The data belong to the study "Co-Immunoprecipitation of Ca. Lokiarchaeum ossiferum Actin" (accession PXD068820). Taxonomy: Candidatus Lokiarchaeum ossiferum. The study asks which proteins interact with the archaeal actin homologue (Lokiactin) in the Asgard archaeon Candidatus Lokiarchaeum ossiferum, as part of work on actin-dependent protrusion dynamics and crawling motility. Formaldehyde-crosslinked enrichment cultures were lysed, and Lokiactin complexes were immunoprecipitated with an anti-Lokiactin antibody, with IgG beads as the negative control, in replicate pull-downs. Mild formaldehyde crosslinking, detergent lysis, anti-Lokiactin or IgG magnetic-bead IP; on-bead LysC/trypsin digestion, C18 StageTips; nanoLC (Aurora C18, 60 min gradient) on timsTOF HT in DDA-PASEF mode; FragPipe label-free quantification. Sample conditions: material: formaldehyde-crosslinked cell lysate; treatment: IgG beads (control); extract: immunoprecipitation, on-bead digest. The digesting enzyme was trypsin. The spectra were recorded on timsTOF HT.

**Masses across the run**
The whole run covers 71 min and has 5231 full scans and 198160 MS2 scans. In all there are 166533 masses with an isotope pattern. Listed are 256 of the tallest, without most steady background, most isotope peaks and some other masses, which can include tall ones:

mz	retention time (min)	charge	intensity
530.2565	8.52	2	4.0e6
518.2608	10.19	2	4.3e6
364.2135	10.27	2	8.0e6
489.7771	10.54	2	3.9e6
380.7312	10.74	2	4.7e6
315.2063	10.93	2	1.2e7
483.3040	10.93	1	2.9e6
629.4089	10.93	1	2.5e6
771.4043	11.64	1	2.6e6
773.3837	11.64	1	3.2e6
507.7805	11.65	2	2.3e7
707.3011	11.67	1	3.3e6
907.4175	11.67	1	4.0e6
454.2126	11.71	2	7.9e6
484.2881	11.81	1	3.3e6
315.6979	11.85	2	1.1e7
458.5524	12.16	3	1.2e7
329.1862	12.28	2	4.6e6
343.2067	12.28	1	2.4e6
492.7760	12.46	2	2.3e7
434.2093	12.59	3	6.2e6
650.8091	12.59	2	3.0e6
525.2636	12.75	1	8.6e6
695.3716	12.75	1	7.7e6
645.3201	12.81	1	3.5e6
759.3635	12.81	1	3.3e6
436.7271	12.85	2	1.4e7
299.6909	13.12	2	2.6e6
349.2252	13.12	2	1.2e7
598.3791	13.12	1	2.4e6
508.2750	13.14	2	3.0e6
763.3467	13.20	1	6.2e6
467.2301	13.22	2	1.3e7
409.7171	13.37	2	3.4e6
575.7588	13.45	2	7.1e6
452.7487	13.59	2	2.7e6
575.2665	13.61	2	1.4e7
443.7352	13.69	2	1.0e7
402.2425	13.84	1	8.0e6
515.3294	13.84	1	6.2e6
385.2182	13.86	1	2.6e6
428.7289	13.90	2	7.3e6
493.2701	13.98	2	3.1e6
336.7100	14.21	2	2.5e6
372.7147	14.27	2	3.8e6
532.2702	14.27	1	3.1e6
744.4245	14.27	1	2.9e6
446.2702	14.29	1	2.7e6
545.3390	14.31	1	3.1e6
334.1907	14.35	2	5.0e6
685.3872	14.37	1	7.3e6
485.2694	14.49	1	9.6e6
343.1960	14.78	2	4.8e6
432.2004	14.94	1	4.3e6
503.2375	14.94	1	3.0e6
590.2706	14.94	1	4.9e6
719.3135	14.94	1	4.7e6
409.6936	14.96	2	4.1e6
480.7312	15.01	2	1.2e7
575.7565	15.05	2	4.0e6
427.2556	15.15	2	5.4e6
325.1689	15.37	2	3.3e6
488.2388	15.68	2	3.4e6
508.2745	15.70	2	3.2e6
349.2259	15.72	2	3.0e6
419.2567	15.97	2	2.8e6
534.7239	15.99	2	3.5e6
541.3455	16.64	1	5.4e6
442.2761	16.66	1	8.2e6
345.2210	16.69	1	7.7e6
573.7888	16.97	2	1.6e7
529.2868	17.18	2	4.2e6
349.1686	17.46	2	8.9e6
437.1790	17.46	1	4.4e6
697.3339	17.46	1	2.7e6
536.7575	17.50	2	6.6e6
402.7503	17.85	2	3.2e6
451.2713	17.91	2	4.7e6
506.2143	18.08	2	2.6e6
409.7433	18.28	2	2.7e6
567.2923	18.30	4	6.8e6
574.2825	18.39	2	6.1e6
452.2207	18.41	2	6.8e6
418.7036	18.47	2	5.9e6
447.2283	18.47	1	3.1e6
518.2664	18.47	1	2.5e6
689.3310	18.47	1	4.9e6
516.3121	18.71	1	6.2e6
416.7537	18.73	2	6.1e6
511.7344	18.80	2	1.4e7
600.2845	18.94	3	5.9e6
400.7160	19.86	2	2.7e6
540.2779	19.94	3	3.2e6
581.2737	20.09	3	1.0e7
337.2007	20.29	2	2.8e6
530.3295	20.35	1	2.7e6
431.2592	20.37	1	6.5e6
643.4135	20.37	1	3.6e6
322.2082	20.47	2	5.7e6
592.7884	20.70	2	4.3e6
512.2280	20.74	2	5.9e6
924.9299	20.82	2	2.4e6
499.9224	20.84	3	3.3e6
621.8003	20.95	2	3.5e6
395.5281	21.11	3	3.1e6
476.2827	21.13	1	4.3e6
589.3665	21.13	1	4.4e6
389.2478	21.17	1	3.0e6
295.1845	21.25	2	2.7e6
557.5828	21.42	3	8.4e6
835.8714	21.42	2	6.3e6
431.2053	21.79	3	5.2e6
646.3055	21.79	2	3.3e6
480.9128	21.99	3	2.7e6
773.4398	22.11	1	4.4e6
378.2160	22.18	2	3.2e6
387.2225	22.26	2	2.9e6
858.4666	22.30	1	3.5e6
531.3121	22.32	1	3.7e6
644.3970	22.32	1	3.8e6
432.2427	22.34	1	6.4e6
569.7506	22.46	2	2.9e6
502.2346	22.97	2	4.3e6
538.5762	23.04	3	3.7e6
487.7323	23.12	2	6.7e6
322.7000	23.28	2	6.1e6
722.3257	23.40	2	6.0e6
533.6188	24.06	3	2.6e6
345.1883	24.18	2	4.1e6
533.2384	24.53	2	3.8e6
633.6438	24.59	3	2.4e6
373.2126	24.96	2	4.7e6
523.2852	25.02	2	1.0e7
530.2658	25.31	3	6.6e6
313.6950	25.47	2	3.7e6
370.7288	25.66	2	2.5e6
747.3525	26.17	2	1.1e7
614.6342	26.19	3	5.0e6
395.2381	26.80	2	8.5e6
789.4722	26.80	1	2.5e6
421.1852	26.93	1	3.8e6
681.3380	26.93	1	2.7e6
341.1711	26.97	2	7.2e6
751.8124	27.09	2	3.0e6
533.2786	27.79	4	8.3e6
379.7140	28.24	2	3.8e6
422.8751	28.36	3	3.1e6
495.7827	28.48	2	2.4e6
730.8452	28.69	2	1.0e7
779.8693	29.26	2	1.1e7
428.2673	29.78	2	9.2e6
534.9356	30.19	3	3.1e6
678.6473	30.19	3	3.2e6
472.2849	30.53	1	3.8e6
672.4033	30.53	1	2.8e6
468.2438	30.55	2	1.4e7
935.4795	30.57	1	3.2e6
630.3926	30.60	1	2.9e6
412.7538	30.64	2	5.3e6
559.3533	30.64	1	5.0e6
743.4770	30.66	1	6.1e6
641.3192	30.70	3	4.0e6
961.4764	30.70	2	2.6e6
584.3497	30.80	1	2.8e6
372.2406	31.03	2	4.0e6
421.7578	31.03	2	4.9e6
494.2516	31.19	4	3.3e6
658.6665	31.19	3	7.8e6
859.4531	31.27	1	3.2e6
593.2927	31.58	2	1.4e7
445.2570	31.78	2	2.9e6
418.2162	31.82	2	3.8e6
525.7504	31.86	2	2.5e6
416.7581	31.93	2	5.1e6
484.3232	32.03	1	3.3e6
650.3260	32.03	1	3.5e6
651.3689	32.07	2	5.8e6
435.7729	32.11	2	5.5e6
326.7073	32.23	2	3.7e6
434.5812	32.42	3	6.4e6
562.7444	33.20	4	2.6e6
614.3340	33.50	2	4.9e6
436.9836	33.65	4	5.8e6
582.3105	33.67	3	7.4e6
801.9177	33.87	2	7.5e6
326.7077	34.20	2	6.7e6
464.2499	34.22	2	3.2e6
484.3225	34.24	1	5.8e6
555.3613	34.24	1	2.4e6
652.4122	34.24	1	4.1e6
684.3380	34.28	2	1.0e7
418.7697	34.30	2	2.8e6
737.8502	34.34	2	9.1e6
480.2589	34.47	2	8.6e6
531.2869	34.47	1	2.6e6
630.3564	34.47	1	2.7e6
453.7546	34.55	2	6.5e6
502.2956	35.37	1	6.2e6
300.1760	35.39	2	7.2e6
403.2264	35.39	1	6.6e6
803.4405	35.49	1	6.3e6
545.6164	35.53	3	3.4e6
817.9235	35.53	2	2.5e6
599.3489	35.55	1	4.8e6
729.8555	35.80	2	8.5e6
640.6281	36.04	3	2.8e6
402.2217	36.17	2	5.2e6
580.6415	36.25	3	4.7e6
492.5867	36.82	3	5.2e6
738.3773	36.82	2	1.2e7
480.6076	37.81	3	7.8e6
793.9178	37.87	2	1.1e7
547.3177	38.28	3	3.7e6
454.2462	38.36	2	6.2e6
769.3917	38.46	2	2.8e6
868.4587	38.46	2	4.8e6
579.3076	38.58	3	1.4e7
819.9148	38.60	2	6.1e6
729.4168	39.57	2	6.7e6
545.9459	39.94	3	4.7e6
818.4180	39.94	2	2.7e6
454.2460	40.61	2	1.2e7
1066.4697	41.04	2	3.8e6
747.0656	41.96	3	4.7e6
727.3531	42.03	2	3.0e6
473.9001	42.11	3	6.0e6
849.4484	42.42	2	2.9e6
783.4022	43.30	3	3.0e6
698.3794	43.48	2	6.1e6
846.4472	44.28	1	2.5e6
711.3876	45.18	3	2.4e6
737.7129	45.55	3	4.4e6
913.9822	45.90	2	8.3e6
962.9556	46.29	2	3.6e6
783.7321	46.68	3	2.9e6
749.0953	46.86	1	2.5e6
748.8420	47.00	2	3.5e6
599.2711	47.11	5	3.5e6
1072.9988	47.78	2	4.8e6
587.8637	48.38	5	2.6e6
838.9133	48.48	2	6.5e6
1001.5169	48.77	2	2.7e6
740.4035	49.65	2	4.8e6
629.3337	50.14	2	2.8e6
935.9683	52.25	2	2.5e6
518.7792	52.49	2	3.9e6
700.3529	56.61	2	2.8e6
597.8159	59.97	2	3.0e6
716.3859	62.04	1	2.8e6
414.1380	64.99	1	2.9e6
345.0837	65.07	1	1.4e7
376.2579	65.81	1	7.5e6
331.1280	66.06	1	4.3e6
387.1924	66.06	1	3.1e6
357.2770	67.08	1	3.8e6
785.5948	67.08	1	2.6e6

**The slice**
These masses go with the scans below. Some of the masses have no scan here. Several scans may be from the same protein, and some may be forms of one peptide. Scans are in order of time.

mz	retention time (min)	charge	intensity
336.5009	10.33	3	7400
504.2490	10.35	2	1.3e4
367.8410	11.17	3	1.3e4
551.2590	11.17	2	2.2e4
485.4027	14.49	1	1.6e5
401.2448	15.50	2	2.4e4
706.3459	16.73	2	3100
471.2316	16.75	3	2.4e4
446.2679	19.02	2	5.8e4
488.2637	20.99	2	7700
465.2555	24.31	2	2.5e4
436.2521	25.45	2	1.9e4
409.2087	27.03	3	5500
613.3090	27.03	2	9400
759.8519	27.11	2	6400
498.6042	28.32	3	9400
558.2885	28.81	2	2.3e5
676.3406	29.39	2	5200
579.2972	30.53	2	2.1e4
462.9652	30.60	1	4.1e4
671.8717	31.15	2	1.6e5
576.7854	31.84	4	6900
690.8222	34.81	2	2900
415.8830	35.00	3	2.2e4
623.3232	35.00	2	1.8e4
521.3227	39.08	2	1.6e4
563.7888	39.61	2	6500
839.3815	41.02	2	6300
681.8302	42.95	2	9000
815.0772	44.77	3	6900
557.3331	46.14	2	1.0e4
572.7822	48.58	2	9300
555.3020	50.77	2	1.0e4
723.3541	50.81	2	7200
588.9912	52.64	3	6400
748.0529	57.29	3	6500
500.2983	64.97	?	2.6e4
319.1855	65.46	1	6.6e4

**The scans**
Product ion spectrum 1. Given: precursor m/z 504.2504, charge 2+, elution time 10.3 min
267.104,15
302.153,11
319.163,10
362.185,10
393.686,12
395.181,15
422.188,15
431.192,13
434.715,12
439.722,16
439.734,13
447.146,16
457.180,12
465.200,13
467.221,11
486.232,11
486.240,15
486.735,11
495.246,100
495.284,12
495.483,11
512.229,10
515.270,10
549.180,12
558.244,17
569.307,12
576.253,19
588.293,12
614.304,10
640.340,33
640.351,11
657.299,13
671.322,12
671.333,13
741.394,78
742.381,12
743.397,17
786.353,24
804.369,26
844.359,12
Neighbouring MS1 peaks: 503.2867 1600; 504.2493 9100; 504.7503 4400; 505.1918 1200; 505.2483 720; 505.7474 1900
Hits:
#1 EHTAHLDGK	0.99
Source protein: peptidylprolyl isomerase (NEF87_002066, A0ABY6HTA6)
Identified fragments:
267.104  b2
319.163  y3
393.686  b7-18^2
422.188  b8-18^2
431.192  b8^2
439.722  y8^2
495.246  parent-18^2
558.244  b5-18
569.307  y5
576.253  b5
640.340  y6
671.322  b6-18
741.394  y7
786.353  b7-18
804.369  b7

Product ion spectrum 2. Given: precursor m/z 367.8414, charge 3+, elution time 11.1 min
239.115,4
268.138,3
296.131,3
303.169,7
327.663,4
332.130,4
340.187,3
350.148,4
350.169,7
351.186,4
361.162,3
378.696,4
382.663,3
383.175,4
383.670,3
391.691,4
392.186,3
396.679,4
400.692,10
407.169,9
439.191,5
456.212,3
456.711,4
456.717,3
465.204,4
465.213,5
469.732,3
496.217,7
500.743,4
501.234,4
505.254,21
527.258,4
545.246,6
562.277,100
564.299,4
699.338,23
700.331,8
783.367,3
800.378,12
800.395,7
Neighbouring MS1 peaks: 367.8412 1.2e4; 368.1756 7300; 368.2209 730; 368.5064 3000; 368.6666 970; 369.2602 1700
Hits:
#1 TAETHGMAQR	0.99
Source protein: Indolepyruvate oxidoreductase subunit IorB (NEF87_005011, A0ABY6HZF7)
Identified fragments:
239.115  int. TH
350.169  y6^2
391.691  y7-18^2
392.186  y7-17^2
400.692  y7^2
439.191  int. AETH
456.212  y8-18^2
456.711  y8-18^2 13C
456.717  y8-18^2 13C
465.213  y8^2
505.254  y4
545.246  y5-17
562.277  y5
699.338  y6
783.367  y7-17
800.378  y7

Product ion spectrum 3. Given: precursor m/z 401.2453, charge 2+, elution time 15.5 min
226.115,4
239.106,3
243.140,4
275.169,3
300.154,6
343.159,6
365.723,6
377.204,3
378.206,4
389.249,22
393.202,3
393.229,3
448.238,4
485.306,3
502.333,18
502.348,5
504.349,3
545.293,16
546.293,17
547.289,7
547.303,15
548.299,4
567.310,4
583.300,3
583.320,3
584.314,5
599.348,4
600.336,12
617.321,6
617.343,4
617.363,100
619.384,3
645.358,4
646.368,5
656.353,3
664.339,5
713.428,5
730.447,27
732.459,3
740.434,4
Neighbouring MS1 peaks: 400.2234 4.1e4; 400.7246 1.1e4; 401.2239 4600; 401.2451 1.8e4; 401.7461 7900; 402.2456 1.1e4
Hits:
#1 ALDINKK	0.95
Source protein: Indolepyruvate oxidoreductase subunit IorB (NEF87_005011, A0ABY6HZF7)
Identified fragments:
300.154  b3
343.159  int. DIN
365.723  y6^2
389.249  y3
485.306  y4-17
502.333  y4
599.348  y5-18
600.336  y5-17
617.363  y5
713.428  y6-17
730.447  y6

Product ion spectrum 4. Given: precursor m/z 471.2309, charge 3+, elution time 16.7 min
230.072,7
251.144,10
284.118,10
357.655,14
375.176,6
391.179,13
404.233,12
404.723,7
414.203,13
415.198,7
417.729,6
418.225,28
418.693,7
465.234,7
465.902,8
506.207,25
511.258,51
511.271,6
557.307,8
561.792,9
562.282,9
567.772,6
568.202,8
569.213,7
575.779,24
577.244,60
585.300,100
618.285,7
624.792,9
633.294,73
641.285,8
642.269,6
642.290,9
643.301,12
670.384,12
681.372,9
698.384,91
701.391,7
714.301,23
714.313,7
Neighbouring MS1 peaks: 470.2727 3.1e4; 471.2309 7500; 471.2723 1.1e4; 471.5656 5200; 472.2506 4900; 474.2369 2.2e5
Hits:
#1 IRDAELHADEDK	0.99
Source protein: Chaperone protein DnaK (dnaK, A0ABY6HR90)
Identified fragments:
357.655  y6^2
391.179  y3
414.203  y7^2
418.225  b7^2
465.234  parent-18^3
506.207  y4
511.258  b9^2
557.307  a5
575.779  b10^2
577.244  y5
585.300  b5
633.294  b11^2
641.285  y11-17^2
670.384  a6
698.384  b6
714.301  y6

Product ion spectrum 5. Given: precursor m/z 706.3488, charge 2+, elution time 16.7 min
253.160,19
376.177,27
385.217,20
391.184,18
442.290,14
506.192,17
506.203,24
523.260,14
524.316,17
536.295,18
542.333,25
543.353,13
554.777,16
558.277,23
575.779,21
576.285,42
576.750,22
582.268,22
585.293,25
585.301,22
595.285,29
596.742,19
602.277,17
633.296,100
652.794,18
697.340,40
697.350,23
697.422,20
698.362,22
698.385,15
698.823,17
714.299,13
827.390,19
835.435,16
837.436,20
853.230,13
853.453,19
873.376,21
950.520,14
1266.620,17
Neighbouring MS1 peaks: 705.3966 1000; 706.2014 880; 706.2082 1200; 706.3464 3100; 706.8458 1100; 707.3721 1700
The same neutral mass as scan 4, in a different charge state and at about the same time. Recurring here: scan 4's b5, b6, b10^2, b11^2, y3, y4 and y6.
Hits:
#1 IRDAELHADEDK	0.99
Source protein: Chaperone protein DnaK (dnaK, A0ABY6HR90)
Identified fragments:
385.217  b3
391.184  y3
506.203  y4
575.779  b10^2
585.301  b5
633.296  b11^2
697.340  parent-18^2
698.385  b6
714.299  y6
827.390  y7
835.435  b7

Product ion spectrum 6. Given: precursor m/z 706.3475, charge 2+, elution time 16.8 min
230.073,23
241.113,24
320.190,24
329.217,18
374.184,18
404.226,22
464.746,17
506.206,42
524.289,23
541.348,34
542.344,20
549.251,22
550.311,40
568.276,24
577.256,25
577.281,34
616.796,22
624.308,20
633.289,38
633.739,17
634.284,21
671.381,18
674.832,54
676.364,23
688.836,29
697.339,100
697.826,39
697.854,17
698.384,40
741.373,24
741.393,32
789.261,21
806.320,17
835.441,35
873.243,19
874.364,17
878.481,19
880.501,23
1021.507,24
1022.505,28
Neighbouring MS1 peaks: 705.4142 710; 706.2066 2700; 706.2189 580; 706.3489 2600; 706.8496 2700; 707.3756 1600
Same precursor as scan 5 and at about the same time. Shared peaks include that scan's b6, b7, b11^2 and y4.
Hits:
#1 IRDAELHADEDK	0.90
Source protein: Chaperone protein DnaK (dnaK, A0ABY6HR90)
Identified fragments:
506.206  y4
568.276  b5-17
577.256  y5
633.289  b11^2
697.339  parent-18^2
697.826  parent-17^2
698.384  b6
835.441  b7
1021.507  b9
1022.505  b9 13C

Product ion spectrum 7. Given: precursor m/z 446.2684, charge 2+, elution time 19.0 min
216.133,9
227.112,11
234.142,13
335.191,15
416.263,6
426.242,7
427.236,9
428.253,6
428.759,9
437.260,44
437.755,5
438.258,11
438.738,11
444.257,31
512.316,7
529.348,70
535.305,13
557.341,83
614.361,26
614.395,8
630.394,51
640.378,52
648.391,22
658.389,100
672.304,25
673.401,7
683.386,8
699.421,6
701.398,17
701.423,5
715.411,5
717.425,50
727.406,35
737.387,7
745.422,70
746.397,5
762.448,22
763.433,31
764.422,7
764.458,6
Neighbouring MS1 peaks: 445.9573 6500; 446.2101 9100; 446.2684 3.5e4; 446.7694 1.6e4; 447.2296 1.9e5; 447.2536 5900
Hits: unidentified

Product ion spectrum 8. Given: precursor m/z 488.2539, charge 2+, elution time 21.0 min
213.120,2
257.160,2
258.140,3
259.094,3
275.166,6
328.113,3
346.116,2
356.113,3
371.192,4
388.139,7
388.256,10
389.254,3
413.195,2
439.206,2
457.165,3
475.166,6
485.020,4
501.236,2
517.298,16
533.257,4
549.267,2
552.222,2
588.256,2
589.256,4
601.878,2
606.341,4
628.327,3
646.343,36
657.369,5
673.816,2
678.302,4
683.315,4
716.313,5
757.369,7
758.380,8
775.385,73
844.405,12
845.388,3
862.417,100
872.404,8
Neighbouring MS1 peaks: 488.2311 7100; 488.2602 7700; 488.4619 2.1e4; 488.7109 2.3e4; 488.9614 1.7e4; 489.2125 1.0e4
Hits:
#1 LSEEEIQK	0.99
Source protein: Chaperone protein DnaK (dnaK, A0ABY6HR90)
Identified fragments:
257.160  y2-18
259.094  int. EE
371.192  int. EIQ
388.139  int. EEE
388.256  y3
475.166  int. SEEE
517.298  y4
588.256  b5
628.327  y5-18
646.343  y5
757.369  y6-18
775.385  y6
844.405  y7-18
845.388  y7-17
862.417  y7

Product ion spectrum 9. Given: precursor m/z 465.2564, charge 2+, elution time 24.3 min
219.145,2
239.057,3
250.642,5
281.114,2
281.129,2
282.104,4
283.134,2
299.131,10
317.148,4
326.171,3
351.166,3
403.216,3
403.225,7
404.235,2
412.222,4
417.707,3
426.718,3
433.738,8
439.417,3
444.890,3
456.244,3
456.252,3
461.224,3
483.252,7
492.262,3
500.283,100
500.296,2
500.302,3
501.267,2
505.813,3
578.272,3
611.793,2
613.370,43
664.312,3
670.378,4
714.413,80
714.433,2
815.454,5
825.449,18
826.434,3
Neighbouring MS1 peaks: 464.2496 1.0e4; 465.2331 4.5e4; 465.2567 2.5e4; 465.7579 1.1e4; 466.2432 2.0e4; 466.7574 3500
Hits:
#1 NTTIPVER	0.99
Source protein: Chaperone protein DnaK (dnaK, A0ABY6HR90)
Identified fragments:
250.642  y4^2
299.131  b3-18
317.148  b3
326.171  int. PVE
403.225  y3
412.222  b4-18
456.252  parent-18^2
483.252  y4-17
500.283  y4
613.370  y5
714.413  y6
815.454  y7

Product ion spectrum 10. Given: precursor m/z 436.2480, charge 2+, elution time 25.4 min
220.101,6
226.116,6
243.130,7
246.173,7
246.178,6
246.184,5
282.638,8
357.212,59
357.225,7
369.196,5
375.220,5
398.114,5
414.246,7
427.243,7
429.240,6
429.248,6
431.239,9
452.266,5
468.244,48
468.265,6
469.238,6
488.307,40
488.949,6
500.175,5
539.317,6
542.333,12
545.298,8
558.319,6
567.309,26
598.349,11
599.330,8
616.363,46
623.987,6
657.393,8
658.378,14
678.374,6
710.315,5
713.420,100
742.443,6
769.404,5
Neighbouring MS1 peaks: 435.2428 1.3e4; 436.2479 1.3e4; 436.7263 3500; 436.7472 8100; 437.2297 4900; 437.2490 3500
Hits:
#1 GTPQIEVK	0.90
Source protein: Chaperone protein DnaK (dnaK, A0ABY6HR90)
Identified fragments:
226.116  int. PQ
246.184  y2
357.212  y6^2
375.220  y3
427.243  parent-18^2
468.244  int. PQIE
488.307  y4
567.309  int. PQIEV
598.349  y5-18
599.330  y5-17
616.363  y5
713.420  y6

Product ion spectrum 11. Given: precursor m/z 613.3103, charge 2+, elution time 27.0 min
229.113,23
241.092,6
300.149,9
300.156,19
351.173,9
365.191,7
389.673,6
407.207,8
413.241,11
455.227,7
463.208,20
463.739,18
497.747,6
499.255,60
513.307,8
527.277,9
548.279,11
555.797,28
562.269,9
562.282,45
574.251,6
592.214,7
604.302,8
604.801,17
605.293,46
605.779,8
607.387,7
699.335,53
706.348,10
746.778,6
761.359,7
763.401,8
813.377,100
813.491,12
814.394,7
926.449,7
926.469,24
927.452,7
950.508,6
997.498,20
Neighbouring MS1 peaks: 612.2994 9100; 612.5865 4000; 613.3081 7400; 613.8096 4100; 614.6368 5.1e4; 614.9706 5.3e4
Hits:
#1 DLAINHVC[Carbamidomethyl]QR	0.99
Source protein: RNA polymerase-associated protein RapA (NEF87_000478, A0ABY6HLL0)
Identified fragments:
300.156  b3
365.191  int. INH
413.241  b4
455.227  y7-17^2
463.208  y3
463.739  y7^2
499.255  y8^2
527.277  b5
555.797  y9^2
562.282  y4
604.302  parent-18^2
604.801  parent-17^2
699.335  y5
763.401  b7
813.377  y6
926.469  y7
997.498  y8

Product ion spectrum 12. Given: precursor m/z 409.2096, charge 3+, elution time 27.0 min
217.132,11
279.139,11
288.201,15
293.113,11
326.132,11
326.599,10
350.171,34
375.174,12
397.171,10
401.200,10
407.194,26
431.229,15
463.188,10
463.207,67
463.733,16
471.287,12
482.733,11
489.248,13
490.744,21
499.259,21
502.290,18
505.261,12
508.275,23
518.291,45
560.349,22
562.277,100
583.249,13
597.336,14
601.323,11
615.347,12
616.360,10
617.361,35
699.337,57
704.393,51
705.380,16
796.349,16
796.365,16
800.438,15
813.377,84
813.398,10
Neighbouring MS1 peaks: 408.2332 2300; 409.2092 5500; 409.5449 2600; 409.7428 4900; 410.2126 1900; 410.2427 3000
Same neutral mass as scan 11, at another charge and at about the same time. Shared peaks include scan 11's y3, y4, y5, y6, y7^2 and y8^2.
Hits:
#1 DLAINHVC[Carbamidomethyl]QR	0.99
Source protein: RNA polymerase-associated protein RapA (NEF87_000478, A0ABY6HLL0)
Identified fragments:
350.171  y5^2
407.194  y6^2
463.207  y3
463.733  y7^2
490.744  y8-17^2
499.259  y8^2
562.277  y4
699.337  y5
796.349  y6-17
813.377  y6

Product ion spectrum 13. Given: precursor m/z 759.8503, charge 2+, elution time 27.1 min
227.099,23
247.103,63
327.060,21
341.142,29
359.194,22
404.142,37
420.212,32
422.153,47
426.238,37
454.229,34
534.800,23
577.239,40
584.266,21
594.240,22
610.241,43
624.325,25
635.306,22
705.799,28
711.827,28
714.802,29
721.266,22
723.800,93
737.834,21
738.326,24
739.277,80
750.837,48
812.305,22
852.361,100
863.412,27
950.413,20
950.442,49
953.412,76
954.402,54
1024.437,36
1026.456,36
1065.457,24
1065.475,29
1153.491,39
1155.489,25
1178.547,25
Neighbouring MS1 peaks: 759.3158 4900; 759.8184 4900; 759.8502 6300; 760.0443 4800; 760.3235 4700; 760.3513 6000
Hits:
#1 PENLDSDLNTESGK	0.99
Source protein: GTP-binding protein (NEF87_003528, A0ABY6HUQ5)
Identified fragments:
227.099  b2
341.142  b3
420.212  y4
454.229  b4
635.306  y6
750.837  parent-18^2
863.412  y8
950.442  y9
1065.475  y10
1178.547  y11

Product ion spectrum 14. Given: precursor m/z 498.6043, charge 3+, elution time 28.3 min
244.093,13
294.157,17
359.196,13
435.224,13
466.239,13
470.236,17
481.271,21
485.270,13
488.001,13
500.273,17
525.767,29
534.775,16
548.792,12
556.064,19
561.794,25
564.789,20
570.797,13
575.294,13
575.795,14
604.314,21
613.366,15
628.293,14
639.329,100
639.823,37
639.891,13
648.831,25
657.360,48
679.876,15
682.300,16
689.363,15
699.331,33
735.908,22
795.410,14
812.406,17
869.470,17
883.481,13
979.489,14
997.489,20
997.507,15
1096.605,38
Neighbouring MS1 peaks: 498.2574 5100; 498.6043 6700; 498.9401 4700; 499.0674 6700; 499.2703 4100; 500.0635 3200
Hits:
#1 VVAGVANALAHRYH[Oxidation]	0.20
#2 VVAGVANALAH[Oxidation]RYH	0.20
Localization is not certain.
Source protein: Hemoglobin subunit beta (HBB, P02070, Bos taurus) (or a close relative), a common contaminant, if the peptide is right
Identified fragments (best match):
534.775  y9^2
575.795  y10-17^2
604.314  y11-17^2
628.293  y4
639.823  y12-17^2
682.300  y5-17
689.363  y13-17^2
699.331  y5
812.406  y6
997.489  y8

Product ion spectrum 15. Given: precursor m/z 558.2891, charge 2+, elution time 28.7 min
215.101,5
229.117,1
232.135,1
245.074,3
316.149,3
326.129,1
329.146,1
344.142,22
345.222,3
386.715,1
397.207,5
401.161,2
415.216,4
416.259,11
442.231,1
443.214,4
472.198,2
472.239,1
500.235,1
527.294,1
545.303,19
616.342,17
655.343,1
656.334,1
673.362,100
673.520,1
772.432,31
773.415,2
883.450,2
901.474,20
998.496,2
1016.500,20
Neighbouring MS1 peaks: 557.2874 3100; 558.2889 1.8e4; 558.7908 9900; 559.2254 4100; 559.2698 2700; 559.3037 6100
Hits:
#1 VDEVGGE[Methyl]ALGR	0.55
Source protein: Hemoglobin subunit beta (HBB, P02070, Bos taurus) (or a close relative), a common contaminant, if the peptide is right
Identified fragments:
215.101  b2
229.117  int. EV
316.149  a3
326.129  b3-18
329.146  int. GGE[Methyl]A
344.142  b3
345.222  y3
386.715  y8^2
415.216  a4
416.259  y4
442.231  y9-18^2
443.214  b4
472.239  a5
500.235  b5
616.342  y6
655.343  y7-18
656.334  y7-17
673.362  y7
772.432  y8
883.450  y9-18
901.474  y9
998.496  y10-18
1016.500  y10

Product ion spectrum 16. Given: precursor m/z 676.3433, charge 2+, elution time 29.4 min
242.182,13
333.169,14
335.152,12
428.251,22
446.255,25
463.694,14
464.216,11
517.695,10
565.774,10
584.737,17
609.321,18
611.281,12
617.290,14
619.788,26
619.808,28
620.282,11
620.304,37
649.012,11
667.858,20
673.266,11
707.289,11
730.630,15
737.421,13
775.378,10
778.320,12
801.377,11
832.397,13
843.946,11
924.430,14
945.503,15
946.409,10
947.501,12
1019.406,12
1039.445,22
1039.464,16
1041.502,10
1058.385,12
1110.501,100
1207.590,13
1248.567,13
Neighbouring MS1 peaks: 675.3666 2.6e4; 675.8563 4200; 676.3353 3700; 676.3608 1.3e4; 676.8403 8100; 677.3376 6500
Hits:
#1 IKADAEDYLGEK	0.99
Source protein: Chaperone protein DnaK (dnaK, A0ABY6HR90)
Identified fragments:
242.182  b2
428.251  b4
446.255  y4
609.321  y5
611.281  y11-17^2
619.808  y11^2
620.304  y11^2 13C
924.430  y8
1039.464  y9
1110.501  y10

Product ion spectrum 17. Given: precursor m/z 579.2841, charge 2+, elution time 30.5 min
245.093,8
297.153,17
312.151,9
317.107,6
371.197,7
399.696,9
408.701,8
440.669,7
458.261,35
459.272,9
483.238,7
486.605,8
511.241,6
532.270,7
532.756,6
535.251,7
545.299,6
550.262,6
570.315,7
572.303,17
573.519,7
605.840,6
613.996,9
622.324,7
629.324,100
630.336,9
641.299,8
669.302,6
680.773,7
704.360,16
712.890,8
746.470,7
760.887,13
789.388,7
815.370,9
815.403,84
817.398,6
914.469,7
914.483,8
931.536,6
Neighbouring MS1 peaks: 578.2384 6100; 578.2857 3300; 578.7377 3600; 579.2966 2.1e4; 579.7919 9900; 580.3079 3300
Hits:
#1 EGGVWGNPDVK	0.99
Source protein: GTP-binding protein (NEF87_003528, A0ABY6HUQ5)
Identified fragments:
399.696  y7-17^2
458.261  y4
572.303  y5
629.324  y6
815.403  y7
914.469  y8

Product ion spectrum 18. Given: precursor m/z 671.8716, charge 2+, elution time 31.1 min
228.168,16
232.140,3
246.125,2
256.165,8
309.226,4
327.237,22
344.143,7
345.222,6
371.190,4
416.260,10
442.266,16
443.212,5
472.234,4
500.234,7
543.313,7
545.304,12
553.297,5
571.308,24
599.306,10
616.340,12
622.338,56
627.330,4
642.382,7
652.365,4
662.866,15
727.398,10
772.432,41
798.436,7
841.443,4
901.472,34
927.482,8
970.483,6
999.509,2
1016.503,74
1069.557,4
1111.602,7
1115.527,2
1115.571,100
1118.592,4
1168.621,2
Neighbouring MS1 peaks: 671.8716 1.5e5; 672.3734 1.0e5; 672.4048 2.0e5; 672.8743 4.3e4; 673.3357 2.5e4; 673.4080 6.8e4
Hits: unassigned

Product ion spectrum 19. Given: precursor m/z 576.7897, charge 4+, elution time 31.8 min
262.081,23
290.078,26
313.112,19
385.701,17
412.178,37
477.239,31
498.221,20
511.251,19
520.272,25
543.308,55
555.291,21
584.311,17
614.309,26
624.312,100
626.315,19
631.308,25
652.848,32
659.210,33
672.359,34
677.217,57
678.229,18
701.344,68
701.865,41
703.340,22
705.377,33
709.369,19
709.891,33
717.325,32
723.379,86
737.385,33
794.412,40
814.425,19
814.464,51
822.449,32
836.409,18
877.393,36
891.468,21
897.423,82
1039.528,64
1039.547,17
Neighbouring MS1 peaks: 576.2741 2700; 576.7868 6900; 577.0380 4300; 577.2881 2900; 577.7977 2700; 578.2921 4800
Hits:
#1 C[Carbamidomethyl]ETDGNPLIHKPGALSMAHAGK	0.90
Source protein: peptidylprolyl isomerase (NEF87_002066, A0ABY6HTA6)
Identified fragments:
262.081  a2
290.078  b2
520.272  y11^2
543.308  y16^3
584.311  y12^2
614.309  y6
652.848  y13^2
659.210  b6-18
672.359  y20^3
677.217  b6
701.344  y7
814.425  y8
814.464  y16^2
891.468  y18-17^2
1039.528  y11

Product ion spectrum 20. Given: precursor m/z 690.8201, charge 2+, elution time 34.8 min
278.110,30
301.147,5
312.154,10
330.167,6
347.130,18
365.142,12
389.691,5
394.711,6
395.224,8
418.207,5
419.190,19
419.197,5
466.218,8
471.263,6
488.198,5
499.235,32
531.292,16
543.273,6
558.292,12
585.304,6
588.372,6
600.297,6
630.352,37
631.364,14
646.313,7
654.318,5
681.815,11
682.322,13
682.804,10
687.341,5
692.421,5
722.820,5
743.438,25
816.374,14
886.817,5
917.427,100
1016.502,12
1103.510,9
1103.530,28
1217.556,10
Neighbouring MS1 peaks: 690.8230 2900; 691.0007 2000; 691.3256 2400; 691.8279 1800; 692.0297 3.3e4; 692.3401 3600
Hits:
#1 YNSVTEEYTFK	0.99
Source protein: Uncharacterized protein (NEF87_002801, A0ABY6HV94)
Identified fragments:
278.110  b2
312.154  int. VTE-18
330.167  int. VTE
347.130  b3-18
365.142  b3
395.224  y3
558.292  y4
681.815  parent-18^2
682.322  parent-18^2 13C
687.341  y5
816.374  y6
917.427  y7
1016.502  y8
1103.530  y9
1217.556  y10

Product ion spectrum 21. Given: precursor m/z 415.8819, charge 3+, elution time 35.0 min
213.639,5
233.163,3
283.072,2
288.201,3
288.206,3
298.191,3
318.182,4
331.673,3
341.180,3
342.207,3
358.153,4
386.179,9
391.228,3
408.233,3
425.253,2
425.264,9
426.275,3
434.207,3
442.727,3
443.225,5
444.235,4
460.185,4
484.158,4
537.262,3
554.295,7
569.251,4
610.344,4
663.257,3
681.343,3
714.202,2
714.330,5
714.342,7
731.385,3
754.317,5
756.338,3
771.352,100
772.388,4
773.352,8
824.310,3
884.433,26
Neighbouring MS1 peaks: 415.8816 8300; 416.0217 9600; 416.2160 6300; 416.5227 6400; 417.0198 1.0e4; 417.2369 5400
Hits:
#1 TIFIGC[Carbamidomethyl]EHIR	0.99
Source protein: Large ribosomal subunit protein eL21 (rpl21e, A0ABY6HTB8)
Identified fragments:
288.201  y2
386.179  y6^2
408.233  y3-17
425.264  y3
434.207  y7-17^2
442.727  y7^2
460.185  int. IGC[Carbamidomethyl]E
484.158  int. GC[Carbamidomethyl]EH
554.295  y4
714.330  y5
754.317  y6-17
771.352  y6
884.433  y7

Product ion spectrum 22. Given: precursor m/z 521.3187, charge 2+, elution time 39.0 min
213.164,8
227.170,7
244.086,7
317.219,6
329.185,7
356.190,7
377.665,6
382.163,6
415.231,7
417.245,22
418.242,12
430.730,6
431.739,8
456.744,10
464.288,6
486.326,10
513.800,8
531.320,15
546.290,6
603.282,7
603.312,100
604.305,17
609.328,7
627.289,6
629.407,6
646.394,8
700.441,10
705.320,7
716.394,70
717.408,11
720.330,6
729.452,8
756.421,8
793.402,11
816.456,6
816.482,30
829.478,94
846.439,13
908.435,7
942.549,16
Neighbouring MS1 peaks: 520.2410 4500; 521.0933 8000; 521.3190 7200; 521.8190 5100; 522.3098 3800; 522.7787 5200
Hits:
#1 VLILGEGGVGK	0.99
Source protein: GTP-binding protein (NEF87_003528, A0ABY6HUQ5)
Identified fragments:
213.164  b2
417.245  y5
546.290  y6
603.312  y7
716.394  y8
829.478  y9
942.549  y10

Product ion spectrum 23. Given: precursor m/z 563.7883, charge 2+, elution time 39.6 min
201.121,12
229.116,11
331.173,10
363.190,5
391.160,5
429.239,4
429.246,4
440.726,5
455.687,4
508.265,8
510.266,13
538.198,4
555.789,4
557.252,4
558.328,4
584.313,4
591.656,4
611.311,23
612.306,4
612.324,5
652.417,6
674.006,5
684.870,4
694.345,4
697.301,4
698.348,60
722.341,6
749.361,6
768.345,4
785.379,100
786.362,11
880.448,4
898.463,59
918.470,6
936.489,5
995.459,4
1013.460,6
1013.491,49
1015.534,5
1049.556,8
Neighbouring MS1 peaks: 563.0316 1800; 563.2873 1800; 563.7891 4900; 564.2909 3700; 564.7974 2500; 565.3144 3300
Hits:
#1 IDLSSTFSTR	0.99
Source protein: Chaperone protein DnaK (dnaK, A0ABY6HR90)
Identified fragments:
201.121  a2
229.116  b2
429.239  b4
440.726  y8-18^2
510.266  y4
611.311  y5
698.348  y6
768.345  y7-17
785.379  y7
880.448  y8-18
898.463  y8
1013.491  y9

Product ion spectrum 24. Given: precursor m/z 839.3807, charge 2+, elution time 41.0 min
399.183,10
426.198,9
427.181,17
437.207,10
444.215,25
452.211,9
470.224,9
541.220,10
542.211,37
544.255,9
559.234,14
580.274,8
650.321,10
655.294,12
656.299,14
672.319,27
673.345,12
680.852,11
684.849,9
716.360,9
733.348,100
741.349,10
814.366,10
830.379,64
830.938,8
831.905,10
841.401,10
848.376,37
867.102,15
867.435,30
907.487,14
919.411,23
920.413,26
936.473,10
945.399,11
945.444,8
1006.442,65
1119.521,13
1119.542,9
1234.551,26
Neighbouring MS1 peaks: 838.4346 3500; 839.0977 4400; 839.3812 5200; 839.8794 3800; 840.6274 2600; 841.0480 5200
Hits:
#1 QTDVDLSADPQAMMR	0.99
Source protein: Chaperone protein DnaK (dnaK, A0ABY6HR90)
Identified fragments:
426.198  b4-18
427.181  b4-17
444.215  b4
541.220  b5-18
542.211  b5-17
559.234  b5
655.294  b6-17
672.319  b6
733.348  y6
741.349  b7-18
830.379  b8
848.376  y7
919.411  y8
920.413  y8 13C
945.399  b9
1006.442  y9
1119.521  y10
1234.551  y11

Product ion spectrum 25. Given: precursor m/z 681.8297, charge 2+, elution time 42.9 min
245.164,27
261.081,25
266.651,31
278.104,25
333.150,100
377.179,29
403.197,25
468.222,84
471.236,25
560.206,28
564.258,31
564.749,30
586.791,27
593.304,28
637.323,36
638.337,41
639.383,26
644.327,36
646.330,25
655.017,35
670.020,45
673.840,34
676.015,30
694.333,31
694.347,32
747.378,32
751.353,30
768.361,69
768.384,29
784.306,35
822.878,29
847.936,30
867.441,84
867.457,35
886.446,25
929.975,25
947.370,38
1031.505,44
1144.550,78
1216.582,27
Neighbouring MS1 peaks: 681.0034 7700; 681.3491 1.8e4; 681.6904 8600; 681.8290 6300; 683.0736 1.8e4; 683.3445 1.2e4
Hits:
#1 FANYVMNYVNK	0.99
Source protein: RNA polymerase-associated protein RapA (NEF87_000478, A0ABY6HLL0)
Identified fragments:
333.150  b3
377.179  int. NYV
564.258  y9-17^2
637.323  y5
751.353  y6-17
768.361  y6
867.441  y7
1144.550  y9

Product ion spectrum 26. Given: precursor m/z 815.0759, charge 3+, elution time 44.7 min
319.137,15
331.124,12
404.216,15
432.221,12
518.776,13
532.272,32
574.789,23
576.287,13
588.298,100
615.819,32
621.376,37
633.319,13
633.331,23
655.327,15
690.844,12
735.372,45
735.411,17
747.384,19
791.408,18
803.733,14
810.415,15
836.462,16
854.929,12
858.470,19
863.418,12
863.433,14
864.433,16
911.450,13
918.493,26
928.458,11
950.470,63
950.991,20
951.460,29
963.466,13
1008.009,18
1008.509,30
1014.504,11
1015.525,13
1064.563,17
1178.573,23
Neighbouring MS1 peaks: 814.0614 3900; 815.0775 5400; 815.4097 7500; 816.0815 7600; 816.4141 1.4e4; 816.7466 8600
Hits:
#1 HGTVLINTNSEVDLSQFPENTK	0.90
Source protein: pyruvate synthase (NEF87_002419, A0ABY6HRJ8)
Identified fragments:
331.124  int. NSE
432.221  y7^2
532.272  y9^2
574.789  b11-18^2
588.298  y5
621.376  b6
633.331  b12^2
690.844  b13^2
735.372  y6
735.411  b7
747.384  b14^2
836.462  b8
854.929  b16^2
863.433  y7
928.458  b17^2
950.470  y8
1178.573  y10

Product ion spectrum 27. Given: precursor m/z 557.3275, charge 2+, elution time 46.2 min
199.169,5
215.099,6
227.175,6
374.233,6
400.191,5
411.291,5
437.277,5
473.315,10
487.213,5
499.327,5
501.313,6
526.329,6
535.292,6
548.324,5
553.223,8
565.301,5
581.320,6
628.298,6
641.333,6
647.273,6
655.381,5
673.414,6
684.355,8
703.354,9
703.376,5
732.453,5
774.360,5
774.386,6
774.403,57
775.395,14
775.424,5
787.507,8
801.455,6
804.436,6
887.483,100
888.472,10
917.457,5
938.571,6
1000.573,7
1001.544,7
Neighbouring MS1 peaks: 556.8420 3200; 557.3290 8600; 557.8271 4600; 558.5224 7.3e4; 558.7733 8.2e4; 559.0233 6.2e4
Hits:
#1 LLLADDVGLGK	0.99
Source protein: RNA polymerase-associated protein RapA (NEF87_000478, A0ABY6HLL0)
Identified fragments:
227.175  b2
374.233  y4
411.291  b4
473.315  y5
526.329  b5
548.324  parent-18^2
703.354  y7
774.403  y8
887.483  y9
1000.573  y10

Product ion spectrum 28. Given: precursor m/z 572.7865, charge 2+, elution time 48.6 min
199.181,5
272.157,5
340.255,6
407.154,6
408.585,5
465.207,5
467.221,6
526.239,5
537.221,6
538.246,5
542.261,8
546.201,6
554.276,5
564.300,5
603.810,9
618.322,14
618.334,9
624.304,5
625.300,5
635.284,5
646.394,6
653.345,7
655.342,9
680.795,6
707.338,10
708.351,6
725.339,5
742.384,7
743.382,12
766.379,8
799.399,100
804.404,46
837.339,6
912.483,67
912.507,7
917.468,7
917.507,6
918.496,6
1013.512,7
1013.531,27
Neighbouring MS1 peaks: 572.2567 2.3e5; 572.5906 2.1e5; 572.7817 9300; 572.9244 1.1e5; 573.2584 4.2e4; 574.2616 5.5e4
Hits:
#1 MTIGSDFFVK	0.99
Source protein: GTP-binding protein (NEF87_003528, A0ABY6HUQ5)
Identified fragments:
407.154  int. GSDF
655.342  y5
742.384  y6
799.399  y7
912.483  y8
1013.531  y9

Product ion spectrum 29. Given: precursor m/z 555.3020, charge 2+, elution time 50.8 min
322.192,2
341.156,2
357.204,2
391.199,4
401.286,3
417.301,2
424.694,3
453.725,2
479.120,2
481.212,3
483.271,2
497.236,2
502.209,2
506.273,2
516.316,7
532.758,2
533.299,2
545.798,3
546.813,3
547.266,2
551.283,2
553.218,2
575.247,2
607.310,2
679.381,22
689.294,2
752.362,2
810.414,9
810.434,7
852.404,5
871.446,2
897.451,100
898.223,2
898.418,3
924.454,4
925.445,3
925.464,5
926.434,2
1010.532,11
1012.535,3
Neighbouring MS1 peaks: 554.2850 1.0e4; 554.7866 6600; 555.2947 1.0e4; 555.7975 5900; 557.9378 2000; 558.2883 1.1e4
Hits:
#1 VISMYDIIR	0.99
Source protein: Uncharacterized protein (NEF87_002801, A0ABY6HV94)
Identified fragments:
401.286  y3
516.316  y4
679.381  y5
810.414  y6
897.451  y7
1010.532  y8

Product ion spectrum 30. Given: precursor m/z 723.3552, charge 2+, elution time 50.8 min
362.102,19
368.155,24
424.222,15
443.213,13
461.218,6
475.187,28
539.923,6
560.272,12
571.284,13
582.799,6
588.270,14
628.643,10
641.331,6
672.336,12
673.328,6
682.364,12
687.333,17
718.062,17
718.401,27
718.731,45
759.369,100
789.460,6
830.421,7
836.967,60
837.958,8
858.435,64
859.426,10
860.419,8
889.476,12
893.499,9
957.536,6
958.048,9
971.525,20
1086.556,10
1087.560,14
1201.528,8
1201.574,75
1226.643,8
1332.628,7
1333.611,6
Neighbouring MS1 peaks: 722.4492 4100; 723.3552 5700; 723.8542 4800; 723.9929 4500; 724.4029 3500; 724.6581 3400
Hits:
#1 IMDDLVSTFYNK	0.99
Source protein: RNA polymerase-associated protein RapA (NEF87_000478, A0ABY6HLL0)
Identified fragments:
362.102  int. MDD
424.222  y3
443.213  int. DDLV
475.187  b4
560.272  a5
571.284  y4
588.270  b5
672.336  y5
687.333  b6
759.369  y6
858.435  y7
971.525  y8
1086.556  y9
1201.574  y10
1332.628  y11

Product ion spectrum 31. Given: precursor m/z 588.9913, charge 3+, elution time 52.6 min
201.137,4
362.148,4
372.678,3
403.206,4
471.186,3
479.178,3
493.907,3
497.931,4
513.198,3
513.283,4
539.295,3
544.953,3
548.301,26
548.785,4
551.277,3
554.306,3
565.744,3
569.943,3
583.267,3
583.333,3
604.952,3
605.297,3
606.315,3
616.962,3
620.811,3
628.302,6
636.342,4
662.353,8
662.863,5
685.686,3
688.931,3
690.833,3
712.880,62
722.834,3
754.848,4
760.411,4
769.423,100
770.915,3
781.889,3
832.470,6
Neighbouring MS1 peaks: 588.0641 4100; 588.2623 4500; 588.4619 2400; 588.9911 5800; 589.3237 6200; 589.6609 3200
Hits:
#1 NILTIDPYRDIIYR	0.90
Source protein: DZANK-type domain-containing protein (NEF87_003544, A0ABY6HUS9)
Identified fragments:
513.283  y12^3
539.295  y8-18^2
548.301  y8^2
662.353  y10^2
712.880  y11^2
760.411  y12-18^2
769.423  y12^2

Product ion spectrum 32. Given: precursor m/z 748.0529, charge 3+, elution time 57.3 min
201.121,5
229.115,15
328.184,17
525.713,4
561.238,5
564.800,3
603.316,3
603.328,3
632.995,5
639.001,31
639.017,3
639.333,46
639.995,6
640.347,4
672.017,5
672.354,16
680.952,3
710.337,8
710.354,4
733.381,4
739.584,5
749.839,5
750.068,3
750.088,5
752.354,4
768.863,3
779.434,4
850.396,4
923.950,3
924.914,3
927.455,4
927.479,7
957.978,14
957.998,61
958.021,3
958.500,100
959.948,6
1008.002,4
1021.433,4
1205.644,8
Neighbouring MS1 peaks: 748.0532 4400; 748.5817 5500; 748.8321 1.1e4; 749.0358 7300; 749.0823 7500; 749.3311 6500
Hits:
#1 DLVPGNEQAIPTDIIEDFKK	0.60
Source protein: GTP-binding protein (NEF87_003528, A0ABY6HUQ5), if the peptide is right
Identified fragments:
201.121  a2
229.115  b2
328.184  b3
603.328  y10^2
639.001  y17^3
639.333  y17^3 13C
779.434  y6
957.998  y17^2
958.500  y17^2 13C
1205.644  y10

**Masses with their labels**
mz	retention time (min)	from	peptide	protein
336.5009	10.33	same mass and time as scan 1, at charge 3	EHTAHLDGK	peptidylprolyl isomerase (A0ABY6HTA6)
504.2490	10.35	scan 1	EHTAHLDGK	peptidylprolyl isomerase (A0ABY6HTA6)
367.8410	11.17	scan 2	TAETHGMAQR	Indolepyruvate oxidoreductase subunit IorB (A0ABY6HZF7)
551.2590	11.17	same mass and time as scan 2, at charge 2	TAETHGMAQR	Indolepyruvate oxidoreductase subunit IorB (A0ABY6HZF7)
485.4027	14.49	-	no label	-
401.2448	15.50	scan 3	ALDINKK	Indolepyruvate oxidoreductase subunit IorB (A0ABY6HZF7)
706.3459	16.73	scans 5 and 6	IRDAELHADEDK	dnaK
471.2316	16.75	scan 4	IRDAELHADEDK	dnaK
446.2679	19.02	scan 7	no label	-
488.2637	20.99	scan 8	LSEEEIQK	dnaK
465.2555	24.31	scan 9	NTTIPVER	dnaK
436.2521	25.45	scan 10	GTPQIEVK	dnaK
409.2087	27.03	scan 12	DLAINHVC[Carbamidomethyl]QR	RNA polymerase-associated protein RapA (A0ABY6HLL0)
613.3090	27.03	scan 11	DLAINHVC[Carbamidomethyl]QR	RNA polymerase-associated protein RapA (A0ABY6HLL0)
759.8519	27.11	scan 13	PENLDSDLNTESGK	GTP-binding protein (A0ABY6HUQ5)
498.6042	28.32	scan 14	VVAGVANALAHRYH[Oxidation] (only a guess)	HBB of Bos taurus (or a close relative), a contaminant, if the peptide is right
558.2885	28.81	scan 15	VDEVGGE[Methyl]ALGR (uncertain)	HBB of Bos taurus (or a close relative), a contaminant, if the peptide is right
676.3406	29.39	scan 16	IKADAEDYLGEK	dnaK
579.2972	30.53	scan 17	EGGVWGNPDVK	GTP-binding protein (A0ABY6HUQ5)
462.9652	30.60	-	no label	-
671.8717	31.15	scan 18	no label	-
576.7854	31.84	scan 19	C[Carbamidomethyl]ETDGNPLIHKPGALSMAHAGK	peptidylprolyl isomerase (A0ABY6HTA6)
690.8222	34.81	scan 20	YNSVTEEYTFK	Uncharacterized protein (A0ABY6HV94)
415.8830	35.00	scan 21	TIFIGC[Carbamidomethyl]EHIR	rpl21e
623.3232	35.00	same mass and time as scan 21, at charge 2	TIFIGC[Carbamidomethyl]EHIR	rpl21e
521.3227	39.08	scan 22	VLILGEGGVGK	GTP-binding protein (A0ABY6HUQ5)
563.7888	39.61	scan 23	IDLSSTFSTR	dnaK
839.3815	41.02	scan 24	QTDVDLSADPQAMMR	dnaK
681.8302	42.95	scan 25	FANYVMNYVNK	RNA polymerase-associated protein RapA (A0ABY6HLL0)
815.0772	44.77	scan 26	HGTVLINTNSEVDLSQFPENTK	pyruvate synthase (A0ABY6HRJ8)
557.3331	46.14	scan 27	LLLADDVGLGK	RNA polymerase-associated protein RapA (A0ABY6HLL0)
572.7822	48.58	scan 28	MTIGSDFFVK	GTP-binding protein (A0ABY6HUQ5)
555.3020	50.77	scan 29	VISMYDIIR	Uncharacterized protein (A0ABY6HV94)
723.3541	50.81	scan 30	IMDDLVSTFYNK	RNA polymerase-associated protein RapA (A0ABY6HLL0)
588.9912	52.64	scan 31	NILTIDPYRDIIYR	DZANK-type domain-containing protein (A0ABY6HUS9)
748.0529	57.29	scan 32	DLVPGNEQAIPTDIIEDFKK (uncertain)	GTP-binding protein (A0ABY6HUQ5), if the peptide is right
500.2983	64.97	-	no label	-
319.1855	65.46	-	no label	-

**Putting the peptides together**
- Scans 1 and 19: 2 peptides of peptidylprolyl isomerase (NEF87_002066, A0ABY6HTA6). These scans cover residues 73-94 and 108-116 of its 146 residues.
- Scans 2 and 3: 2 peptides of Indolepyruvate oxidoreductase subunit IorB (NEF87_005011, A0ABY6HZF7). These scans cover residues 38-47 and 183-189 of its 205 residues.
- Scans 4, 5, 6, 8, 9, 10, 16, 23 and 24: 7 peptides of Chaperone protein DnaK (dnaK, A0ABY6HR90). These scans cover residues 111-122, 232-246, 256-265, 401-408, 454-461, 493-500 and 502-513 of its 658 residues.
- Scans 11, 12, 25, 27 and 30: 4 peptides of RNA polymerase-associated protein RapA (NEF87_000478, A0ABY6HLL0). These scans cover residues 111-121, 296-305, 349-359 and 675-686 of its 959 residues.
- Scans 13, 17, 22 and 28: 4 peptides of GTP-binding protein (NEF87_003528, A0ABY6HUQ5). These scans cover residues 2-15, 24-34, 52-61 and 125-135 of its 199 residues. Scan 32 may belong here too.
- Scans 20 and 29: 2 peptides of Uncharacterized protein (NEF87_002801, A0ABY6HV94). These scans cover residues 196-204 and 233-243 of its 294 residues.